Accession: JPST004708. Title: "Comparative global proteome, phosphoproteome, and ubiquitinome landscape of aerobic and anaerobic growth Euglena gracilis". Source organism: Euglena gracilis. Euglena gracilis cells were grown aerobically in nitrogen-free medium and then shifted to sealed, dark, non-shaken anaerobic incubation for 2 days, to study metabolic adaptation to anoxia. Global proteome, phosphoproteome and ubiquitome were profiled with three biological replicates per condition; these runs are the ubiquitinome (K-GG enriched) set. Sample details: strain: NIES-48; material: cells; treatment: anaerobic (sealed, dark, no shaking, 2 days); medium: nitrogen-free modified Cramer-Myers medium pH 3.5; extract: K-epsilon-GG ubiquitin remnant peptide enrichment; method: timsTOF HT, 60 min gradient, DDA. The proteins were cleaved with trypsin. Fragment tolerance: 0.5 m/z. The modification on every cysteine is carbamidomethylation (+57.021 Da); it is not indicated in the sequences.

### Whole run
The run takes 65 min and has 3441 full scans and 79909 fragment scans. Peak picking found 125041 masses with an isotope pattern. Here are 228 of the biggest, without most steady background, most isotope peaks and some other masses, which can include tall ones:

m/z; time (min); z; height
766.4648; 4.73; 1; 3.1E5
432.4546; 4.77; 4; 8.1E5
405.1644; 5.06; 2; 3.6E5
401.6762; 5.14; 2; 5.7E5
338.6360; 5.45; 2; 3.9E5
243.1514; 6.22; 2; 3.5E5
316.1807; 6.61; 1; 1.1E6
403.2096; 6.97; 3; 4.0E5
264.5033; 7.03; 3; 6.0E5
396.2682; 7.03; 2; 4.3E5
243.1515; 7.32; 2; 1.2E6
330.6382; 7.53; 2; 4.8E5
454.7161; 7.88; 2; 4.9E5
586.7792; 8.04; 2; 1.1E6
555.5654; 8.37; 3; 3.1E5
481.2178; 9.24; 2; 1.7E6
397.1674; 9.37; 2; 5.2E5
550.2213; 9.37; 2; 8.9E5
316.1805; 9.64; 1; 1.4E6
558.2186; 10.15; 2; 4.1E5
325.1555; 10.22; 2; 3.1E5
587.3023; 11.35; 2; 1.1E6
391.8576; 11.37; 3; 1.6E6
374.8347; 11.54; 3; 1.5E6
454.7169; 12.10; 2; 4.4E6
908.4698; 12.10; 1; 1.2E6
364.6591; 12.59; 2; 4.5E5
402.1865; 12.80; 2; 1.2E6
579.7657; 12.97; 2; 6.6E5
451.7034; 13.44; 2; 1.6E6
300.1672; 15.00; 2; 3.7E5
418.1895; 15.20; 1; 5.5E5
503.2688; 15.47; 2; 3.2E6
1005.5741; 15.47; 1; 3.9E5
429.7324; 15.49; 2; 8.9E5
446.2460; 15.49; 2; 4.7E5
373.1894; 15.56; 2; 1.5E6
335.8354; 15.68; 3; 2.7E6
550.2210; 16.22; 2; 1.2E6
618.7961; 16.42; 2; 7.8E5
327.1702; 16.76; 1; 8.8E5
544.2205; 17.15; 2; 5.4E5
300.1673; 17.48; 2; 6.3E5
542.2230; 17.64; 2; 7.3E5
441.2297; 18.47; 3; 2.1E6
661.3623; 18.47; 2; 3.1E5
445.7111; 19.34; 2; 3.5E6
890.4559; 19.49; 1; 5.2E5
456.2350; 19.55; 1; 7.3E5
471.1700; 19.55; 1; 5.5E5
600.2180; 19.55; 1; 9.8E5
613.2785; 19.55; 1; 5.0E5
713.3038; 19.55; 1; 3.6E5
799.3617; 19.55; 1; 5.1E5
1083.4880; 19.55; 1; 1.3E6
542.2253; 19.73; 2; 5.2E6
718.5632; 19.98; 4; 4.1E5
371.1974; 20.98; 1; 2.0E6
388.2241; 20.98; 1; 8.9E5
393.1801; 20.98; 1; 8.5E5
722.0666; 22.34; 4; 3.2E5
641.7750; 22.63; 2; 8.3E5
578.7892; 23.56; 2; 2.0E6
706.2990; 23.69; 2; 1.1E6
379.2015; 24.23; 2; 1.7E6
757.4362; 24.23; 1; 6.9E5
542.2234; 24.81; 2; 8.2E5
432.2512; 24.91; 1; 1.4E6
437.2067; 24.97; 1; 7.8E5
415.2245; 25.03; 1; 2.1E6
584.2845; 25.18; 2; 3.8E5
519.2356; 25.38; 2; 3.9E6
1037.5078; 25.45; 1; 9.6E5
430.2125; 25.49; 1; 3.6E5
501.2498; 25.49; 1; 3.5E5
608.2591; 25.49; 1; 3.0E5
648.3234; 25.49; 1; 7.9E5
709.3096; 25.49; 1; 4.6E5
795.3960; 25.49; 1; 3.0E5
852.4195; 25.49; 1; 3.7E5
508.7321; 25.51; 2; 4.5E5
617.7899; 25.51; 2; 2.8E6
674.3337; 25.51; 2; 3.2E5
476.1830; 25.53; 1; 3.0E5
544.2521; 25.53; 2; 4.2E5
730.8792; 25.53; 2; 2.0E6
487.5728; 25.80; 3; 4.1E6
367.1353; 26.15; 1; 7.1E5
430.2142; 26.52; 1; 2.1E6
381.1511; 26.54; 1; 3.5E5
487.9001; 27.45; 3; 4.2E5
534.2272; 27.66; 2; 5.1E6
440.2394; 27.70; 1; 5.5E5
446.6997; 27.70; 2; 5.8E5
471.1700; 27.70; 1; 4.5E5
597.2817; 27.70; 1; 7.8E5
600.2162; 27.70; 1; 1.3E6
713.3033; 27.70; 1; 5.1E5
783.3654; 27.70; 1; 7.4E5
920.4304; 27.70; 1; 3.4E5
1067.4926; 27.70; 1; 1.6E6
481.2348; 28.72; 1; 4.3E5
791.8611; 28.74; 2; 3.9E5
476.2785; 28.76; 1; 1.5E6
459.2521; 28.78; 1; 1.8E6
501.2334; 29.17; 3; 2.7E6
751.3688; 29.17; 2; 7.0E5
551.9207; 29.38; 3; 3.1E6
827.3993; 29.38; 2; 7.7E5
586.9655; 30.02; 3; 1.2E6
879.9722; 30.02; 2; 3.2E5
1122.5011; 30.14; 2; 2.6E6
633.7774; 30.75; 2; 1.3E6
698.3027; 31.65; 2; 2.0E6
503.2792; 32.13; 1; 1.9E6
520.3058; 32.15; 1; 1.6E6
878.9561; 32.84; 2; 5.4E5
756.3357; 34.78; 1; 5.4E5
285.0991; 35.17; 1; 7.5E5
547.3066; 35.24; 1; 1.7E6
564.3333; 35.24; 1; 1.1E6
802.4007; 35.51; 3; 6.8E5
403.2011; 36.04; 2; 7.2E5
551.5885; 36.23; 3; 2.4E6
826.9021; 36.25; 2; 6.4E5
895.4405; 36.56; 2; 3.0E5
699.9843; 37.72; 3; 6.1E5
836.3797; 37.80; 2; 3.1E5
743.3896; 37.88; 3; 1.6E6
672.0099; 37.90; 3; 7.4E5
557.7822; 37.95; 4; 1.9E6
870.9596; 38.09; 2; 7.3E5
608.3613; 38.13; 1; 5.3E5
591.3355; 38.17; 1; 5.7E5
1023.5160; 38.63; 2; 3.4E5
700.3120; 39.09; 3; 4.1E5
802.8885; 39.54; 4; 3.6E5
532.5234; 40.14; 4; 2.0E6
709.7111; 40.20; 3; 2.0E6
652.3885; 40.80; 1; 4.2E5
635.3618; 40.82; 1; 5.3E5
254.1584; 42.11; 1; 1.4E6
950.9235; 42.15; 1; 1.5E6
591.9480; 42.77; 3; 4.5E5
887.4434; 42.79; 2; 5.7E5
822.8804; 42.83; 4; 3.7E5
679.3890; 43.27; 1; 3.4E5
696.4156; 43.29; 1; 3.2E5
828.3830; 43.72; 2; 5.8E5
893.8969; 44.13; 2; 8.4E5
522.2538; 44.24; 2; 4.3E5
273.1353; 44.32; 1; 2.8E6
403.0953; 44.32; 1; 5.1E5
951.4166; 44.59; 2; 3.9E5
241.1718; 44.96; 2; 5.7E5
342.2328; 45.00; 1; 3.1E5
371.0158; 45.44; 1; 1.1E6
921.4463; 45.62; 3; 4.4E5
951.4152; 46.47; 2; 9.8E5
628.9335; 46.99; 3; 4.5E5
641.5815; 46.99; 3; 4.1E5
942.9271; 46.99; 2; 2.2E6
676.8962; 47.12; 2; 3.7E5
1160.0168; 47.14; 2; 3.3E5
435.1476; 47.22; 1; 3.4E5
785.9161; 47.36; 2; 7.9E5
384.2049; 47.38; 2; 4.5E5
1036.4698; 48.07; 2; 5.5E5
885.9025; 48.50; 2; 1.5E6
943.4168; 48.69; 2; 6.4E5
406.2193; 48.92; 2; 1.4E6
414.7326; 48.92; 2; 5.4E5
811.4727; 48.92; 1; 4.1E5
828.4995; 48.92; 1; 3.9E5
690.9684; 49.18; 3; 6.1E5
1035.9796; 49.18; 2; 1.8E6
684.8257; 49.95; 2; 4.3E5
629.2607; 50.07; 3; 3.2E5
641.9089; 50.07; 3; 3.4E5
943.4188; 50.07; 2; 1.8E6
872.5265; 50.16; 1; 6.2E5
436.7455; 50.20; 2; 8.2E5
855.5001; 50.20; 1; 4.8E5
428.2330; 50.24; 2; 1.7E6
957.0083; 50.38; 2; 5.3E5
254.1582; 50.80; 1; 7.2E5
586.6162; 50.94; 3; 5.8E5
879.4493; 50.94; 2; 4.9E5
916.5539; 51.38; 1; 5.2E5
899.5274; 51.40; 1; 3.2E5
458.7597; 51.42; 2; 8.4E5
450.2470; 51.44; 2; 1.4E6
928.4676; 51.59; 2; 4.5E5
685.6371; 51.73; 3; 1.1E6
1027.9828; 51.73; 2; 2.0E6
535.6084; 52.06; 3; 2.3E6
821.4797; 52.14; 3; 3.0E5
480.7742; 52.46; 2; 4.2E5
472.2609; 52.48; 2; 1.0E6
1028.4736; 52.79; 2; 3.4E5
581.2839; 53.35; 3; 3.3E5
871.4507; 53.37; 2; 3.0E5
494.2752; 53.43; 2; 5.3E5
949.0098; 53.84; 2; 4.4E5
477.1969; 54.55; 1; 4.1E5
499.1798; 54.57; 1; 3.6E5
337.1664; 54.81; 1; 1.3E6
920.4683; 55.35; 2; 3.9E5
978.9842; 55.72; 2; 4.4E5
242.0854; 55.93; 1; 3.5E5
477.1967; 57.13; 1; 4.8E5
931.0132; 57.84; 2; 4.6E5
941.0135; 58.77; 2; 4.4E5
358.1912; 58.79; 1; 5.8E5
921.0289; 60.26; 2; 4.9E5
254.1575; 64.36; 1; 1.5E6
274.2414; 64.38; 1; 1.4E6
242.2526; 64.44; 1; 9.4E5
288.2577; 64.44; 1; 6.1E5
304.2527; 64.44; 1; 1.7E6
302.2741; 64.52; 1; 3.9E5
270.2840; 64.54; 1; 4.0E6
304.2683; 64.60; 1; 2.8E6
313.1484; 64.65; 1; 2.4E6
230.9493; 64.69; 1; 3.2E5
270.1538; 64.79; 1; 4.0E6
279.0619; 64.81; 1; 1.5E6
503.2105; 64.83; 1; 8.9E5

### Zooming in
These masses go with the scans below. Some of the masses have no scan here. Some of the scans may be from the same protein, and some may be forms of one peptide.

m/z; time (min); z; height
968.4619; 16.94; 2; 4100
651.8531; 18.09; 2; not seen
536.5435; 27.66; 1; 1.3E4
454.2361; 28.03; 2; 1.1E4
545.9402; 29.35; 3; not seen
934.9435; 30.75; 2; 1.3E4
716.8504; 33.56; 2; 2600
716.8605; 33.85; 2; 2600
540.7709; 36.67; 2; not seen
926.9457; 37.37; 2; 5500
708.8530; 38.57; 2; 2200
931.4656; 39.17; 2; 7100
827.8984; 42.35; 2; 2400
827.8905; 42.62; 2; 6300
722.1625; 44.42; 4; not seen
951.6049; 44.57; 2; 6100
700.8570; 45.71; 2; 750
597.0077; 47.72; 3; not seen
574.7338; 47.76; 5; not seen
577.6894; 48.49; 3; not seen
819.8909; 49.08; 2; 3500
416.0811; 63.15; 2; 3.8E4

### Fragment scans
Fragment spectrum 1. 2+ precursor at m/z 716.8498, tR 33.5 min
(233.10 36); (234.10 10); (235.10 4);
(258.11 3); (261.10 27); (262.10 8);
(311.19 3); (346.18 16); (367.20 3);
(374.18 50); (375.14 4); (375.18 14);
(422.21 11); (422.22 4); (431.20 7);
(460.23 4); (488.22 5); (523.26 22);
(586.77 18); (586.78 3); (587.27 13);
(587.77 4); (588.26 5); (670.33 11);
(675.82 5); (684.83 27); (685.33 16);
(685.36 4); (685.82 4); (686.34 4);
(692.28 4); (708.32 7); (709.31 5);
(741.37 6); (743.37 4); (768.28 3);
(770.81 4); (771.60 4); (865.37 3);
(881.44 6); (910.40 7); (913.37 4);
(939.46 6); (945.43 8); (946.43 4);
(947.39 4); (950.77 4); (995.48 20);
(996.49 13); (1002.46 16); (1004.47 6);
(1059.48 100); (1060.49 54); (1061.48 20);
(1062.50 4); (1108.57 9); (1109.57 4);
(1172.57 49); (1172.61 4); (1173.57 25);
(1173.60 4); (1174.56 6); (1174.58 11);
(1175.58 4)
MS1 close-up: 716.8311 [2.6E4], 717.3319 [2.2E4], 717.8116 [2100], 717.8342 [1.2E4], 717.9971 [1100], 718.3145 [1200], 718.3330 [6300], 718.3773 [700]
Potential peptides:
1. M[+15.9949]IIGGGM[+15.9949]AFTFQK 0.99
From: Phosphoglycerate kinase (PGKP, Q66PT3, Euglena gracilis)
Fragment matches: y10 = 1059.48; y10 13C = 1060.49; b3 = 374.18; y11 = 1172.57; a2 = 233.10; b2 = 261.10; y4 = 523.26; y11^2+ = 586.77; a3 = 346.18; y9 = 1002.46; y3 = 422.21; y5 = 670.33; y8 = 945.43; b9 = 910.40; b4 = 431.20; y6 = 741.37; b5 = 488.22; y8 13C = 946.43; a5 = 460.23; b3 13C = 375.14; b7 = 692.28; y2-NH3 = 258.11

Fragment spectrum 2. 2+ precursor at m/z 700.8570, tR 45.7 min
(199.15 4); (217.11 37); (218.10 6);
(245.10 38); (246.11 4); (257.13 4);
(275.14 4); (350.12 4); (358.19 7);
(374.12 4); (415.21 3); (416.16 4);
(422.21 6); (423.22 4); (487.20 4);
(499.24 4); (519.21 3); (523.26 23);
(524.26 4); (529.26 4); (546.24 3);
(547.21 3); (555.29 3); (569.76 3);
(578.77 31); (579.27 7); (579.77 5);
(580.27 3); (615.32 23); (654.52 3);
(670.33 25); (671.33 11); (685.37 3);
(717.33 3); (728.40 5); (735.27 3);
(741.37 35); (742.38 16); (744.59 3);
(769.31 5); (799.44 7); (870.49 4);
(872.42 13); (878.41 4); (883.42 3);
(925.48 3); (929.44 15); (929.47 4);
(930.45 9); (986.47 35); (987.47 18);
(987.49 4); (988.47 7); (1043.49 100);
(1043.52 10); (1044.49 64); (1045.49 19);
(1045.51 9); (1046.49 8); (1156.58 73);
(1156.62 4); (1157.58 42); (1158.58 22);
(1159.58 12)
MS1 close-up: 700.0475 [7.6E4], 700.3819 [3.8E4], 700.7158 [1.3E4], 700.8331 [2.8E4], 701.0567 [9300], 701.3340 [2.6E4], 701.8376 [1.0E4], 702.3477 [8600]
Against scan 1, this peptide measures about 31.99 Da lighter. The peaks in common include that scan's y3, y4, y5 and y6. Moved by the same mass: scan 1's b9 to 878.41.
Potential peptides:
1. MIIGGGMAFTFQK 0.99
From: Phosphoglycerate kinase (PGKP, Q66PT3, Euglena gracilis)
Fragment matches: y10 = 1043.49; y11 = 1156.58; b2 = 245.10; a2 = 217.11; y9 = 986.47; y6 = 741.37; y11^2+ = 578.77; y5 = 670.33; y4 = 523.26; y9 13C = 987.47; y6 13C = 742.38; y8 = 929.44; y7 = 872.42; y5 13C = 671.33; b3 = 358.19; y3 = 422.21; y4 13C = 524.26; y2-H2O = 257.13; b6 = 529.26; y2 = 275.14; b9 = 878.41; b4 = 415.21

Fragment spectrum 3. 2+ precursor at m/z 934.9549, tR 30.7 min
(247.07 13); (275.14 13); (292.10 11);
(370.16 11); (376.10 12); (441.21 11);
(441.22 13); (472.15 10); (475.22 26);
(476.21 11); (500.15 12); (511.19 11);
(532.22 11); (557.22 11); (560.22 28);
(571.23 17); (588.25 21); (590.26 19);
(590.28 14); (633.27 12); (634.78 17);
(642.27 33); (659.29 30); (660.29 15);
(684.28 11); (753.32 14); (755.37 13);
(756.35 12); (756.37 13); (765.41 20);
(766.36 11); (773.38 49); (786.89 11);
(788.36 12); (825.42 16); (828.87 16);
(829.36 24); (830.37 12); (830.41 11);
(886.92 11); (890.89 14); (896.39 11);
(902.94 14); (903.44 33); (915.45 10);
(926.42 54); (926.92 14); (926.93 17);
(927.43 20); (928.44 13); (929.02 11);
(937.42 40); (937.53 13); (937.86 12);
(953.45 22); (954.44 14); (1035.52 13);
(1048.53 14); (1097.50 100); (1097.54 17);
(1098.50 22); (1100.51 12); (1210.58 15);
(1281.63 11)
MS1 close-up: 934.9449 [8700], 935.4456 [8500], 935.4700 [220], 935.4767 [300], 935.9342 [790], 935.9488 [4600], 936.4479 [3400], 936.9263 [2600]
Potential peptides:
1. VLNNM[+15.9949]AIGSSLYDEAGAK 0.99
From: Phosphoglycerate kinase (PGKP, Q66PT3, Euglena gracilis)
Fragment matches: y11 = 1097.50; precursor-H2O^2+ = 926.42; b6-NH3 = 642.27; b6 = 659.29; a5 = 560.22; y5 = 475.22; b8 = 829.36; y9 = 953.45; b5 = 588.25; y6 = 590.26; b5-NH3 = 571.23; y16^2+ = 828.87; b6 13C = 660.29; y12 = 1210.58; y9 13C = 954.44; y7 = 753.32; y3 = 275.14; b7-NH3 = 755.37; b4 = 441.22; b8 13C = 830.37; y5 13C = 476.21; y13 = 1281.63

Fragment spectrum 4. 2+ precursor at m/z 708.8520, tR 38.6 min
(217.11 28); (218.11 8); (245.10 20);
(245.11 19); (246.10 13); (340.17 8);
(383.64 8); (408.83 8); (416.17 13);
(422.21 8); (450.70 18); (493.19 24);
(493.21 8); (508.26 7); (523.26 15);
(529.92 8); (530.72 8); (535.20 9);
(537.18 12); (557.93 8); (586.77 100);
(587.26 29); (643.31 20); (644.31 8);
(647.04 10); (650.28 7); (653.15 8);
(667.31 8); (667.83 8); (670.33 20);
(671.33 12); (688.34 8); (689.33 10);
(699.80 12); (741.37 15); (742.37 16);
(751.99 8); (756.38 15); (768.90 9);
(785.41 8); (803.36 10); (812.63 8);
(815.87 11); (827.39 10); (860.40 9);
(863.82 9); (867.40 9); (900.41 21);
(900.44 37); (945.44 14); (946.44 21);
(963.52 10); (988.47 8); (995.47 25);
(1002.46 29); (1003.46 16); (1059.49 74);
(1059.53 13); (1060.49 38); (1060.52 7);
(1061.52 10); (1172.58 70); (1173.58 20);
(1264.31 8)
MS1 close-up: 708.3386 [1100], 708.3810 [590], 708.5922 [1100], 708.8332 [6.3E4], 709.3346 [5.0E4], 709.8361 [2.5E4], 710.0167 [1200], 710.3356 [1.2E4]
Against scan 1, this peptide measures about 16.00 Da lighter. Shared peaks include that scan's y4, y5, y6, y8, y9, y10, y11 and y11^2+. Moved by the same mass: that scan's b2 to 245.10.
Potential peptides:
1. MIIGGGM[+15.9949]AFTFQK 0.99
From: Phosphoglycerate kinase (PGKP, Q66PT3, Euglena gracilis)
Fragment matches: y11^2+ = 586.77; y10 = 1059.49; y11 = 1172.58; y9 = 1002.46; a2 = 217.11; b10 = 995.47; b2 = 245.10; y5 = 670.33; y12^2+ = 643.31; y11 13C = 1173.58; y9 13C = 1003.46; y4 = 523.26; y6 = 741.37; y8 = 945.44; precursor-H2O^2+ = 699.80; y5 13C = 671.33; y3 = 422.21; b3-H2O = 340.17

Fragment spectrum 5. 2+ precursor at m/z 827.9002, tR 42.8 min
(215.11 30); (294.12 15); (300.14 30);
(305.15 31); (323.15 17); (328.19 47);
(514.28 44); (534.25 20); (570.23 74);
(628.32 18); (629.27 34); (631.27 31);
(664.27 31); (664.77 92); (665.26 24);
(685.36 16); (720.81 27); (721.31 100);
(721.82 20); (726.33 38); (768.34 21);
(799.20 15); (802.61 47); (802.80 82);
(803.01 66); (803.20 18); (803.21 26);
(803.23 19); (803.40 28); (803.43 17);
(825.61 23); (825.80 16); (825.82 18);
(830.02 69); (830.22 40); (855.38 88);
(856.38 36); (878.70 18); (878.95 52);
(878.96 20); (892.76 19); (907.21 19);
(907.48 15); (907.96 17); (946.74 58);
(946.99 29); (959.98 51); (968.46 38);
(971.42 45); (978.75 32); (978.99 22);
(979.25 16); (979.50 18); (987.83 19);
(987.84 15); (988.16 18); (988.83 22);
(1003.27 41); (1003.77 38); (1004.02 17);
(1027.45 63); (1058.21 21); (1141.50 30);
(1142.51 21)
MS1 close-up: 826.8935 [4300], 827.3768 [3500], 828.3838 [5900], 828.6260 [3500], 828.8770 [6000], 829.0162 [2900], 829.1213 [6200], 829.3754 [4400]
Potential peptides:
1. TIIWNGPM[+15.9949]GVFEM[+15.9949]K 0.99
From: Phosphoglycerate kinase (PGKP, Q66PT3, Euglena gracilis)
Fragment matches: y12^2+ = 721.31; y11^2+ = 664.77; y4 = 570.23; y9 = 1027.45; b3 = 328.19; b4 = 514.28; y6 = 726.33; b9-H2O = 968.46; b2 = 215.11; y10 = 1141.50; a3 = 300.14; y10 13C = 1142.51; b5 = 628.32; b6 = 685.36; y2 = 294.12

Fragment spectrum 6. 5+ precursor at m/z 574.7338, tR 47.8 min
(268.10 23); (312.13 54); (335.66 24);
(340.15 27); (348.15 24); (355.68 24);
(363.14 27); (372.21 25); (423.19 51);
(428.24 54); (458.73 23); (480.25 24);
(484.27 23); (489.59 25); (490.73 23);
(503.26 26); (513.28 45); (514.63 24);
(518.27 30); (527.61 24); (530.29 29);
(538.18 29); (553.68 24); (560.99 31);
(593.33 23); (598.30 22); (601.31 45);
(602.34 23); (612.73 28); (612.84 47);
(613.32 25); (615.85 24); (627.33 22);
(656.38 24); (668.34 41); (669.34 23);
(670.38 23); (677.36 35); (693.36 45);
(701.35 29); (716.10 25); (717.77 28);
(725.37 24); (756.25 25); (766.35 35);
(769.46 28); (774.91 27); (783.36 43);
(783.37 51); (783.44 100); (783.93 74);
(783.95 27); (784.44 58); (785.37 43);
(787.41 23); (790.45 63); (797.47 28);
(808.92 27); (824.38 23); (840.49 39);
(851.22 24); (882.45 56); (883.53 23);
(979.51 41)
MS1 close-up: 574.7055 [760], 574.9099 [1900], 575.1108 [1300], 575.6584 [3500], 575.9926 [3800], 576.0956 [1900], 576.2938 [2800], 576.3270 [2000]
Potential peptides:
1. IVPEIMAKAKAKGVEIVLPVDFVTSSK 0.90
From: Phosphoglycerate kinase (PGKP, Q66PT3, Euglena gracilis)
Fragment matches: b15^2+ or b22^3+ = 783.93; y8 = 882.45; y7 = 783.37; y9 = 979.51; y6 = 668.34; b16^2+ = 840.49; y5-H2O = 503.26; y8 13C = 883.53

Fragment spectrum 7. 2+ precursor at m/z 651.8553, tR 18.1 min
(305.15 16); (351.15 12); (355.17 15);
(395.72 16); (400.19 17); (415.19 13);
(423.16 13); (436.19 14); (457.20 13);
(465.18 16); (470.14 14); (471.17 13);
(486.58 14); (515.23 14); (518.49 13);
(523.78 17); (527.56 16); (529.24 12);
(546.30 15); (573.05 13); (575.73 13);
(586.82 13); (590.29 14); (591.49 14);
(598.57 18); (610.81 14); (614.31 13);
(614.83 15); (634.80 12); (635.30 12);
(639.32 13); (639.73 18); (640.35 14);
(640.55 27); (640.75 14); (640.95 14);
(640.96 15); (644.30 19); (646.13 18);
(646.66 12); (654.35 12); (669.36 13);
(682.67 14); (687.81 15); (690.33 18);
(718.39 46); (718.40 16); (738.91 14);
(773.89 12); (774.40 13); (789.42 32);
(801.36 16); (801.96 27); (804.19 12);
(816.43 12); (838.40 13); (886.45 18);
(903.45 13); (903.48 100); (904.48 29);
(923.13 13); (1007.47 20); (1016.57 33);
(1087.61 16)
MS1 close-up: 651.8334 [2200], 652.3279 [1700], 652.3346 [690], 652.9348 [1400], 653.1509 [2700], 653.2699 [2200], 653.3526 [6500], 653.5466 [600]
Potential peptides:
1. TNALNAATIQASK 0.99
From: Phosphoglycerate kinase (PGKP, Q66PT3, Euglena gracilis)
Fragment matches: y9 = 903.48; y7 = 718.39; y10 = 1016.57; y8 = 789.42; y9 13C = 904.48; y9-NH3 = 886.45; b4 = 400.19; y3 = 305.15; y11 = 1087.61; y5 = 546.30; b7-NH3 = 639.32; y4-H2O = 415.19; y5-NH3 = 529.24

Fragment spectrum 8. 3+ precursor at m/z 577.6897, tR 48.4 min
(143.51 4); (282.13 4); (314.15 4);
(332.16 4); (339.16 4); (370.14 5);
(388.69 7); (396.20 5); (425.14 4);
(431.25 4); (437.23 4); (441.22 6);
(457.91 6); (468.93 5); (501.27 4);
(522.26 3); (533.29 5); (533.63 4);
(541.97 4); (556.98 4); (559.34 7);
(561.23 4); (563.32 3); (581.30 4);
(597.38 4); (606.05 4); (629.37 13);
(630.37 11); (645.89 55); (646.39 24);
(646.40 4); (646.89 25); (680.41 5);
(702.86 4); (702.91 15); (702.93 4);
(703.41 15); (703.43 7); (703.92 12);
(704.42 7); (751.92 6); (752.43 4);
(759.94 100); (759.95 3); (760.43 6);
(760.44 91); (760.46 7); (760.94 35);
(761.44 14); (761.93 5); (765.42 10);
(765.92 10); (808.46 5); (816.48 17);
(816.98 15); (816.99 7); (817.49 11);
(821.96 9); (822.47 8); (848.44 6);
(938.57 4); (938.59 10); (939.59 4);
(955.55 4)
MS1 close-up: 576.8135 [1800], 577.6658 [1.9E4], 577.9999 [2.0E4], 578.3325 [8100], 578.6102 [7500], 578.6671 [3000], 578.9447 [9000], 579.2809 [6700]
Potential peptides:
1. VLNNPVRPVLAILGGAK 0.90
From: Phosphoglycerate kinase (PGKP, Q66PT3, Euglena gracilis)
Fragment matches: y15^2+ = 759.94; y13^2+ = 645.89; y16^2+ = 816.48; y14^2+ = 702.91; y7 = 629.37; a7 = 765.42; y10 = 938.59; b4 = 441.22; y12^2+ = 597.38; y4-H2O = 314.15; y4 = 332.16; y10 13C = 939.59

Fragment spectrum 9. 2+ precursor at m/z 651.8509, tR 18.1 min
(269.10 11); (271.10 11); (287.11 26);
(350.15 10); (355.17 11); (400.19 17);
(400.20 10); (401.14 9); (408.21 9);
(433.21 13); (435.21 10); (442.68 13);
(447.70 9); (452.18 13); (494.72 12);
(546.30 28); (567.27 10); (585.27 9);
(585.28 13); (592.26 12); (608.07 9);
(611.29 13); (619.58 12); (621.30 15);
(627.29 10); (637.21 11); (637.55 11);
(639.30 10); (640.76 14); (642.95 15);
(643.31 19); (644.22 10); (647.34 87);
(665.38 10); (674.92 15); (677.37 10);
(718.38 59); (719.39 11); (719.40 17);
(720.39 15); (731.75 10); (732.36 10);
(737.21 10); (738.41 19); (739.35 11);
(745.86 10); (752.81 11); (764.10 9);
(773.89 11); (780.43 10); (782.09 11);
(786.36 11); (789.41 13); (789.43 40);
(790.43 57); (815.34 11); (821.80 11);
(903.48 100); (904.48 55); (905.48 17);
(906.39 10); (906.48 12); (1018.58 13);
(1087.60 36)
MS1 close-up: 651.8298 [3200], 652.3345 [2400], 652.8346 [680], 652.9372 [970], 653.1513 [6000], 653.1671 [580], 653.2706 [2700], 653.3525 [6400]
Same precursor as scan 7 and at about the same time. Shared peaks include scan 7's b4, y5, y7, y8, y9 and y11.
Potential peptides:
1. TNALNAATIQASK 0.99
From: Phosphoglycerate kinase (PGKP, Q66PT3, Euglena gracilis)
Fragment matches: y9 = 903.48; y6 = 647.34; y7 = 718.38; y9 13C = 904.48; y8 = 789.43; y11 = 1087.60; y5 = 546.30; b3 = 287.11; b4 = 400.19; precursor-H2O^2+ = 642.95; b6 = 585.28; y9^2+ = 452.18; y4 = 433.21; y7 13C = 719.39; b3-H2O = 269.10; b6-H2O = 567.27; b7-NH3 = 639.30

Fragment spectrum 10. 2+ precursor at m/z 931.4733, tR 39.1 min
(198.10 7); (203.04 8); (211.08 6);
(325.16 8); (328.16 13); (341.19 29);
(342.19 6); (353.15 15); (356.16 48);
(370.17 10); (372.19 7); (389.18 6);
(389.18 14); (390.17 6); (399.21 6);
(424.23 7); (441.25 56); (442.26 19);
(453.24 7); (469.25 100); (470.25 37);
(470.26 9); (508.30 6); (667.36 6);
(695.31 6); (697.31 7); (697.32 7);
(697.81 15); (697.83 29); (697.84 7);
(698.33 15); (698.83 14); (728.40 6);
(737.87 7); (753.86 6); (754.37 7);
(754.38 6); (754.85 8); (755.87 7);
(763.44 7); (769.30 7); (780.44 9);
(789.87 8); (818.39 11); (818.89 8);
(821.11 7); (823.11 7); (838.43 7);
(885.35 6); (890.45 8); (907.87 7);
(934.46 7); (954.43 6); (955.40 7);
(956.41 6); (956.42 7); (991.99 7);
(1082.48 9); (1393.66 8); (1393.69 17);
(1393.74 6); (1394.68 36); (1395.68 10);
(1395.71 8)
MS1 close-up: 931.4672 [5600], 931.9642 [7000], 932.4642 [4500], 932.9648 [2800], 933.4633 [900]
Potential peptides:
1. VQGALPTIQYCLENGAK 0.99
From: Phosphoglycerate kinase (PGKP, Q66PT3, Euglena gracilis)
Fragment matches: b5 = 469.25; a5 = 441.25; b4 = 356.16; b5 13C = 470.25; y12^2+ = 697.83; y12 = 1393.69; y4 = 389.18; a4 = 328.16; y15^2+ = 818.39; y9 = 1082.48; b8 = 780.44; y14^2+ = 789.87; b9-H2O = 890.45; b8-NH3 = 763.44; y4-NH3 = 372.19; b7 = 667.36; b2-NH3 = 211.08; y13^2+ = 753.86; y8 = 954.43

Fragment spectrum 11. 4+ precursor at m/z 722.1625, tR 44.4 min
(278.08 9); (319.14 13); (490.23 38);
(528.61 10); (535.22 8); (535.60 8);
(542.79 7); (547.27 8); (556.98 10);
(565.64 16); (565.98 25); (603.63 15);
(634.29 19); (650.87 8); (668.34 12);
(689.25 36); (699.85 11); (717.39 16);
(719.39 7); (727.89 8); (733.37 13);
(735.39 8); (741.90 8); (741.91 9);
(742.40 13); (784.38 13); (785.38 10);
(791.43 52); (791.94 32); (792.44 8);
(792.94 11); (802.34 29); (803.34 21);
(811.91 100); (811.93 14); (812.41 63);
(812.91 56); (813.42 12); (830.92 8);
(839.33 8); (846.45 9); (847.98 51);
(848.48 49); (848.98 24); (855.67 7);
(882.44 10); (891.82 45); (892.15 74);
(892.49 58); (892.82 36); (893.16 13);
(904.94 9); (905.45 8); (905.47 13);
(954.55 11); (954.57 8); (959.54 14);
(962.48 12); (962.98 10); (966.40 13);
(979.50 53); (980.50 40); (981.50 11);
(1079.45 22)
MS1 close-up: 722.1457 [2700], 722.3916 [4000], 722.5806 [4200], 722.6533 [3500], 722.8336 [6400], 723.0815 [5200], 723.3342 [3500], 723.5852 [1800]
Compared with scan 6, this peptide measures about 15.99 Da heavier. Recurring here: scan 6's y6, y8 and y9.
Potential peptides:
1. IVPEIM[+15.9949]AKAKAKGVEIVLPVDFVTSSK 0.90
From: Phosphoglycerate kinase (PGKP, Q66PT3, Euglena gracilis)
Fragment matches: y25^3+ = 892.15; y9 = 979.50; b15^2+ = 791.43; b16^2+ = 847.98; y9 13C = 980.50; y9^2+ = 490.23; b16^3+ = 565.98; y13^2+ = 717.39; y18^2+ = 959.54; a7 = 742.40; y9-NH3 = 962.48; y6 = 668.34; b18^2+ = 954.55; y8 = 882.44

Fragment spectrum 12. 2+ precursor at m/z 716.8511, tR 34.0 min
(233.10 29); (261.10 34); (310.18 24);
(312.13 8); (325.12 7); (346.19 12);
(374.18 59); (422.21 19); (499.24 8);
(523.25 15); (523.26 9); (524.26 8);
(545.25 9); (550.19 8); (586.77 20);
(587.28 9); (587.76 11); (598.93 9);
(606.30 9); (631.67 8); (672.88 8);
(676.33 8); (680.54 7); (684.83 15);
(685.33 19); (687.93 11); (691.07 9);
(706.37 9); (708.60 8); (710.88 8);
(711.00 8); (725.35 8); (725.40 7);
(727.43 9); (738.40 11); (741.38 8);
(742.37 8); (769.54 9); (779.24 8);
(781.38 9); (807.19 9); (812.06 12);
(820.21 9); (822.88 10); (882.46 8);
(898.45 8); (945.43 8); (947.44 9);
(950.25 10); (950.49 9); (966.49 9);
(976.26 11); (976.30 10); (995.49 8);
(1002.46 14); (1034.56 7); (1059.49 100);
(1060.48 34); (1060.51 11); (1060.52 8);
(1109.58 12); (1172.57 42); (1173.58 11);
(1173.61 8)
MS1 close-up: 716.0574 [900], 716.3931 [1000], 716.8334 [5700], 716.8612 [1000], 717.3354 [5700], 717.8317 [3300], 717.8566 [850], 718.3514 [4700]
Same precursor as scan 1. Recurring here: scan 1's y3, y4, y6, y8, y9, y10, y11 and y11^2+.
Potential peptides:
1. M[+15.9949]IIGGGM[+15.9949]AFTFQK 0.99
From: Phosphoglycerate kinase (PGKP, Q66PT3, Euglena gracilis)
Fragment matches: y10 = 1059.49; b3 = 374.18; y11 = 1172.57; y10 13C = 1060.48; b2 = 261.10; a2 = 233.10; y11^2+ = 586.77; y3 = 422.21; y4 = 523.25; y9 = 1002.46; a3 = 346.19; y11 13C = 1173.58; b6 = 545.25; y8 = 945.43; y6 = 741.38; a9 = 882.46

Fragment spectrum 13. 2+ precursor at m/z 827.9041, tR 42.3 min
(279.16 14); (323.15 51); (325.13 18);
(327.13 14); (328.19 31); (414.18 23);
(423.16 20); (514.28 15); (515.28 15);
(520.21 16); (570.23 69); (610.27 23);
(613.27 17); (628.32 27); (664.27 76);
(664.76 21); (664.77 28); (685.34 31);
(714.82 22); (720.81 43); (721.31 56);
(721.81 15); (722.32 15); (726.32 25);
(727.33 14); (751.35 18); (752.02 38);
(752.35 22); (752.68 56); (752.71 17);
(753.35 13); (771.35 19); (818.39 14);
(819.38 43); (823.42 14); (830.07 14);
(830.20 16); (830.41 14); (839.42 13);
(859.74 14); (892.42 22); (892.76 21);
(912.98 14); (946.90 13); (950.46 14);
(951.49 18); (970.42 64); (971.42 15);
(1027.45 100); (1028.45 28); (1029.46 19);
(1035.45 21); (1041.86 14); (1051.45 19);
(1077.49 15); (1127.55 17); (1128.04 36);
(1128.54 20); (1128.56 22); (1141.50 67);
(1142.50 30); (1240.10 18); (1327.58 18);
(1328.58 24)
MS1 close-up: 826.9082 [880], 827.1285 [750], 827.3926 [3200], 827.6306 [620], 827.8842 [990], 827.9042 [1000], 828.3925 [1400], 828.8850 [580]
Same precursor as scan 5 and at about the same time. The peaks in common include that scan's b4, b5, b6, y4, y6, y9, y10 and y12^2+.
Potential peptides:
1. TIIWNGPM[+15.9949]GVFEM[+15.9949]K 0.99
From: Phosphoglycerate kinase (PGKP, Q66PT3, Euglena gracilis)
Fragment matches: y9 = 1027.45; y11^2+ = 664.27; y4 = 570.23; y10 = 1141.50; y8 = 970.42; y12^2+ = 721.31; b3 = 328.19; b6 = 685.34; y10 13C = 1142.50; y9 13C = 1028.45; b5 = 628.32; y6 = 726.32; b5-H2O = 610.27; y3 = 423.16; y11 = 1327.58; b4 = 514.28; y8 13C = 971.42; y6 13C = 727.33

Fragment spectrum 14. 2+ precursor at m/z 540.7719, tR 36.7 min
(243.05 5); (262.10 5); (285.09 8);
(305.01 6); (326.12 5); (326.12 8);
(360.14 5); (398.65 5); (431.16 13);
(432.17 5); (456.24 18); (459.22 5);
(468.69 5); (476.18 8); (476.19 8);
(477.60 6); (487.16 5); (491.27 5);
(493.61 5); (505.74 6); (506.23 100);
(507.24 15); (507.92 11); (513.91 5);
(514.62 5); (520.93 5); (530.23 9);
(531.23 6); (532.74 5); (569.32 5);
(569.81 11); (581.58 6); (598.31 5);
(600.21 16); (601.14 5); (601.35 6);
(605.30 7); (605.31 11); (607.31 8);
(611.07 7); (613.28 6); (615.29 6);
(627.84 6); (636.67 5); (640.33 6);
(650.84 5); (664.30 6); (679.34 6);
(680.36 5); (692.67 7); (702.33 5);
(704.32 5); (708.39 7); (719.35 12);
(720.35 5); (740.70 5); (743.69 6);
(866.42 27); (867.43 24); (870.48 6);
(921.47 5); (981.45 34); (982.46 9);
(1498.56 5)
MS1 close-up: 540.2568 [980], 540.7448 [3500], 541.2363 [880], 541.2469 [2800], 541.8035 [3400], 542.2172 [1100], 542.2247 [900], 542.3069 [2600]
Potential peptides:
1. VDFNVPFDK 0.99
From: Phosphoglycerate kinase (PGKP, Q66PT3, Euglena gracilis)
Fragment matches: y4 = 506.23; y8 = 981.45; y7 = 866.42; y4 13C = 507.24; y6 = 719.35; y5 = 605.31; y8 13C = 982.46; b4 = 476.18; y2 = 262.10; y6-NH3 = 702.33; y6^2+ = 360.14; b4-NH3 = 459.22; y6 13C = 720.35; y8^2+ = 491.27

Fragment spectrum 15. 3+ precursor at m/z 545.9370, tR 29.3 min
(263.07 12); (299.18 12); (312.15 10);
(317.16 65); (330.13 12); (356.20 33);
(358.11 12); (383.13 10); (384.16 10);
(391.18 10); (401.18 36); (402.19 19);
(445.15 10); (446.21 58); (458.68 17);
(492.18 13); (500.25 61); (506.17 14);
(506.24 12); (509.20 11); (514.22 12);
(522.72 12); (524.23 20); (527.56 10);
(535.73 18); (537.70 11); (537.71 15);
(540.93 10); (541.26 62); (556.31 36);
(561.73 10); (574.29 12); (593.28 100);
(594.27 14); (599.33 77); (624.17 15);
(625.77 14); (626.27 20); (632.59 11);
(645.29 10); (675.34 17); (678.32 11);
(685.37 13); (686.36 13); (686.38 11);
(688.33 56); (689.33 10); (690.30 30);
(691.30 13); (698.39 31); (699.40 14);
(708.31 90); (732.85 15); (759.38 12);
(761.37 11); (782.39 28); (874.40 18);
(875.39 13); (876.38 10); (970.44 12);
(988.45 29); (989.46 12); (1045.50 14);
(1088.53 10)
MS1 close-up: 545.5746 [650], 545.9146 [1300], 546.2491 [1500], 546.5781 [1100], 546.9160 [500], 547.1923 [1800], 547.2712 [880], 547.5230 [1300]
Potential peptides:
1. VADVYVNDAFGTAHR at M+1 0.99
From: Phosphoglycerate kinase (PGKP, Q66PT3, Euglena gracilis)
Fragment matches: y5 = 541.26; y6 = 688.33; y9 = 988.45; y5-NH3 = 524.23; y8 = 874.40; y12^2+ = 675.34; y13^2+ = 732.85; y11^2+ = 625.77; y8 13C = 875.39; y9 13C = 989.46; y7 = 759.38; b7 = 761.37; y3 = 383.13; y6 13C = 689.33; y2 = 312.15

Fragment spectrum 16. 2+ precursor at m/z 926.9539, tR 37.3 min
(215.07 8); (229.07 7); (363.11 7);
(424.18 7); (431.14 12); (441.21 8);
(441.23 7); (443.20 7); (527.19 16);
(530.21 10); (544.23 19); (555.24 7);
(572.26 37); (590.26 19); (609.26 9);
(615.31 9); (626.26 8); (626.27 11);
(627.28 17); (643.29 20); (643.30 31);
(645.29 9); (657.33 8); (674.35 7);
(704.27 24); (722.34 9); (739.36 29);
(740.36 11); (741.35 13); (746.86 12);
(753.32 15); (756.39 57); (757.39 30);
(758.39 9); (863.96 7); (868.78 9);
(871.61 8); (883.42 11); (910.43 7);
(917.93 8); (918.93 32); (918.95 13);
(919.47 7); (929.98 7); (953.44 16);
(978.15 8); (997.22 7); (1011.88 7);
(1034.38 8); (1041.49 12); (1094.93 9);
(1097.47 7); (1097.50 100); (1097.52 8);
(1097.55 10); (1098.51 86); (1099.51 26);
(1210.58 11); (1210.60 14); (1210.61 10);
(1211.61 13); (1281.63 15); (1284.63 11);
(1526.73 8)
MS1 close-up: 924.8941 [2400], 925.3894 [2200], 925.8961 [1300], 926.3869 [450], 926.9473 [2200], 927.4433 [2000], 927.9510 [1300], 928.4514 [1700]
Relative to scan 3, the neutral mass is about 16.00 Da lighter. Shared peaks include scan 3's b4, y6, y7, y9, y11, y12 and y13. Moved by the same mass: that scan's b5 to 572.26, b6 to 643.30.
Potential peptides:
1. VLNNMAIGSSLYDEAGAK 0.90
From: Phosphoglycerate kinase (PGKP, Q66PT3, Euglena gracilis)
Fragment matches: y11 = 1097.50; b7 = 756.39; b5 = 572.26; precursor-NH3^2+ = 918.93; b6 = 643.30; b7 13C = 757.39; b7-NH3 = 739.36; a5 = 544.23; y6 = 590.26; y9 = 953.44; y13 = 1281.63; y7 = 753.32; y12 = 1210.60; b9-NH3 = 883.42; b6-NH3 = 626.27; b7-NH3 13C = 740.36; a6 = 615.31; y15 = 1526.73; b4 = 441.21; precursor-H2O^2+ = 917.93; b4-NH3 = 424.18; b5-NH3 = 555.24

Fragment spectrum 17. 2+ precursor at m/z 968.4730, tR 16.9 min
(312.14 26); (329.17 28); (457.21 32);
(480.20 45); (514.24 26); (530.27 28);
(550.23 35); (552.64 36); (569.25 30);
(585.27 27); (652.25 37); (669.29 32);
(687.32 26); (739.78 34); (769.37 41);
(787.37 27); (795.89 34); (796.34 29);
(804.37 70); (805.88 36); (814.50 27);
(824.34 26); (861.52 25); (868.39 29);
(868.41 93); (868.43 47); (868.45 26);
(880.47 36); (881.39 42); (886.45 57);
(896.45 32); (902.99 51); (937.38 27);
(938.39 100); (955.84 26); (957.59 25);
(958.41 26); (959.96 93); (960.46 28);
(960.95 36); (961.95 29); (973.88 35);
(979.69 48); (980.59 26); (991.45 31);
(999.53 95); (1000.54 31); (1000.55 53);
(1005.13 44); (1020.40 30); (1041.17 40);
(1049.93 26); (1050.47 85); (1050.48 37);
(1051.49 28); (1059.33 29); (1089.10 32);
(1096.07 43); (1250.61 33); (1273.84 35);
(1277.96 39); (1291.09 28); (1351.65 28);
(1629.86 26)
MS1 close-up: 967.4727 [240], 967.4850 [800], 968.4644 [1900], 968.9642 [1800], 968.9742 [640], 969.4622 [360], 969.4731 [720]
Potential peptides:
1. VTQQGATTVIGGGDTATACK 0.99
From: Phosphoglycerate kinase (PGKP, Q66PT3, Euglena gracilis)
Fragment matches: b10 = 999.53; y11 = 1050.47; y17^2+ = 804.37; b9 = 886.45; b8-H2O = 769.37; y9 = 880.47; y5 = 550.23; y13 = 1250.61; b4 = 457.21; b7-NH3 = 669.29; b10 13C = 1000.54; b9-H2O = 868.39; precursor-NH3^2+ = 960.46; b3 = 329.17; y14 = 1351.65; b8 = 787.37; b6 = 585.27; y10 = 937.38; b3-NH3 = 312.14; b5 = 514.24; b18 = 1629.86

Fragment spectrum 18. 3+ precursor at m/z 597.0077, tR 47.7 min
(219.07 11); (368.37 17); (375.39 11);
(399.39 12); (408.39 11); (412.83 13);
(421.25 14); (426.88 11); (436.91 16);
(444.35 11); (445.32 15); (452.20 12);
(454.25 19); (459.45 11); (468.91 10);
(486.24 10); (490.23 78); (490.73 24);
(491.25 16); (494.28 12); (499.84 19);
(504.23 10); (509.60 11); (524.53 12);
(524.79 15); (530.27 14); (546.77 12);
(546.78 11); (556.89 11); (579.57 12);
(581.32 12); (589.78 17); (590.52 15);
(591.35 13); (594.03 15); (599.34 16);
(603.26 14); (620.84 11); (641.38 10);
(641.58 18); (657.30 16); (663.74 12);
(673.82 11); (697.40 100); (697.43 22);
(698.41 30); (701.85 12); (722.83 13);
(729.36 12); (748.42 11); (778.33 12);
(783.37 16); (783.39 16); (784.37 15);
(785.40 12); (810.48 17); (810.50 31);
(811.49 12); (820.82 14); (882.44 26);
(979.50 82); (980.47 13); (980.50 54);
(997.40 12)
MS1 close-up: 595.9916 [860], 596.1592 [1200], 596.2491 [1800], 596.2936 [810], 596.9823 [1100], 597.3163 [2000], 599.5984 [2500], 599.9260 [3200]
Against scan 6, the neutral mass is about 1080.63 Da lighter. Shared peaks include that scan's y7, y8 and y9.
Potential peptides:
1. AKGVEIVLPVDFVTSSK 0.90
From: Phosphoglycerate kinase (PGKP, Q66PT3, Euglena gracilis)
Fragment matches: b7 = 697.40; y9 = 979.50; y9^2+ = 490.23; b8 = 810.50; y8 = 882.44; b9^2+ = 454.25; y7 = 783.39; y9 13C = 980.47; y10^2+ = 546.77; b6-NH3 = 581.32; b8 13C = 811.49; y5-NH3 or b10^2+ = 504.23

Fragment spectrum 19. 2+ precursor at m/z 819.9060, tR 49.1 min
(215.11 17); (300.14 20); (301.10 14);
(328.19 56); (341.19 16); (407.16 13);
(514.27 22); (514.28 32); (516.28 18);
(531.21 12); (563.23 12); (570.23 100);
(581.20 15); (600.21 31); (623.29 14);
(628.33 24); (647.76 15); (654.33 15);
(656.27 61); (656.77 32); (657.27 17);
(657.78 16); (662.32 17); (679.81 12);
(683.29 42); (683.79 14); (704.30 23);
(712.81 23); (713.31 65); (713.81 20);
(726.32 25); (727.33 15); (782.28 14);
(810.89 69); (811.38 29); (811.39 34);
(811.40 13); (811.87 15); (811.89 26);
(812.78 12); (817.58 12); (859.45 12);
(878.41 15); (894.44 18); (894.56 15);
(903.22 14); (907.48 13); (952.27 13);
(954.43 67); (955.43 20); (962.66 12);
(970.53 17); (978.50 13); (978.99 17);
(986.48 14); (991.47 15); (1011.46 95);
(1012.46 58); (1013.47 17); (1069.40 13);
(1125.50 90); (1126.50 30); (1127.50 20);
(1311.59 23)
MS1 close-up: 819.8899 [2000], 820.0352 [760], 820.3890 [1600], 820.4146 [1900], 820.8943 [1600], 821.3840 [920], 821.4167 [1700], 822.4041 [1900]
Compared with scan 5, this peptide measures about 15.99 Da lighter. Recurring here: that scan's b2, b3, b4, b5, y4 and y6. Moved by the same mass, divided by the ion's charge: scan 5's y9 to 1011.46, y10 to 1125.50, y12^2+ to 713.31.
Potential peptides:
1. TIIWNGPMGVFEM[+15.9949]K 0.99
From: Phosphoglycerate kinase (PGKP, Q66PT3, Euglena gracilis)
Fragment matches: y4 = 570.23; y9 = 1011.46; y10 = 1125.50; precursor-H2O^2+ = 810.89; y8 = 954.43; y12^2+ = 713.31; y11^2+ = 656.27; y9 13C = 1012.46; b3 = 328.19; b4 = 514.28; y10 13C = 1126.50; y6 = 726.32; b5 = 628.33; y11 = 1311.59; y8 13C = 955.43; a3 = 300.14; b9 = 970.53; b2 = 215.11; y6 13C = 727.33; b7 = 782.28; b10 = 1069.40; y10^2+ = 563.23

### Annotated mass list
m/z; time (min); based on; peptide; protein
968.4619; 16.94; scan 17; VTQQGATTVIGGGDTATACK; PGKP
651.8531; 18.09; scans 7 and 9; TNALNAATIQASK; PGKP
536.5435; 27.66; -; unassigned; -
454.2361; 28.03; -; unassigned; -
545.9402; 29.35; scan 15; VADVYVNDAFGTAHR at M+1; PGKP
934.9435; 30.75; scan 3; VLNNM[+15.9949]AIGSSLYDEAGAK; PGKP
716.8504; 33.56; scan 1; M[+15.9949]IIGGGM[+15.9949]AFTFQK; PGKP
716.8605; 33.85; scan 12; M[+15.9949]IIGGGM[+15.9949]AFTFQK; PGKP
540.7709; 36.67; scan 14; VDFNVPFDK; PGKP
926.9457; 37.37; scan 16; VLNNMAIGSSLYDEAGAK; PGKP
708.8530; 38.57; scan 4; MIIGGGM[+15.9949]AFTFQK; PGKP
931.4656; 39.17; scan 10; VQGALPTIQYCLENGAK; PGKP
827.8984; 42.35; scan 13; TIIWNGPM[+15.9949]GVFEM[+15.9949]K; PGKP
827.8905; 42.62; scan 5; TIIWNGPM[+15.9949]GVFEM[+15.9949]K; PGKP
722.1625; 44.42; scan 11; IVPEIM[+15.9949]AKAKAKGVEIVLPVDFVTSSK; PGKP
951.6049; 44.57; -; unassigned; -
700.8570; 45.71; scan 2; MIIGGGMAFTFQK; PGKP
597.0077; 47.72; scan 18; AKGVEIVLPVDFVTSSK; PGKP
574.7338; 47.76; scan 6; IVPEIMAKAKAKGVEIVLPVDFVTSSK; PGKP
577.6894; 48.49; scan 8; VLNNPVRPVLAILGGAK; PGKP
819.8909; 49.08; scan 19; TIIWNGPMGVFEM[+15.9949]K; PGKP
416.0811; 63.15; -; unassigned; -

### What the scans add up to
- Scans 1, 2, 3, 4, 5, 6, 7, 8, 9, 10, 11, 12, 13, 14, 15, 16, 17, 18 and 19: 11 peptides of Phosphoglycerate kinase (PGKP, Q66PT3, Euglena gracilis). These scans cover residues 4-20, 49-75, 91-110, 178-186, 198-214, 313-327, 356-372 and 390-447 of its 1000 residues.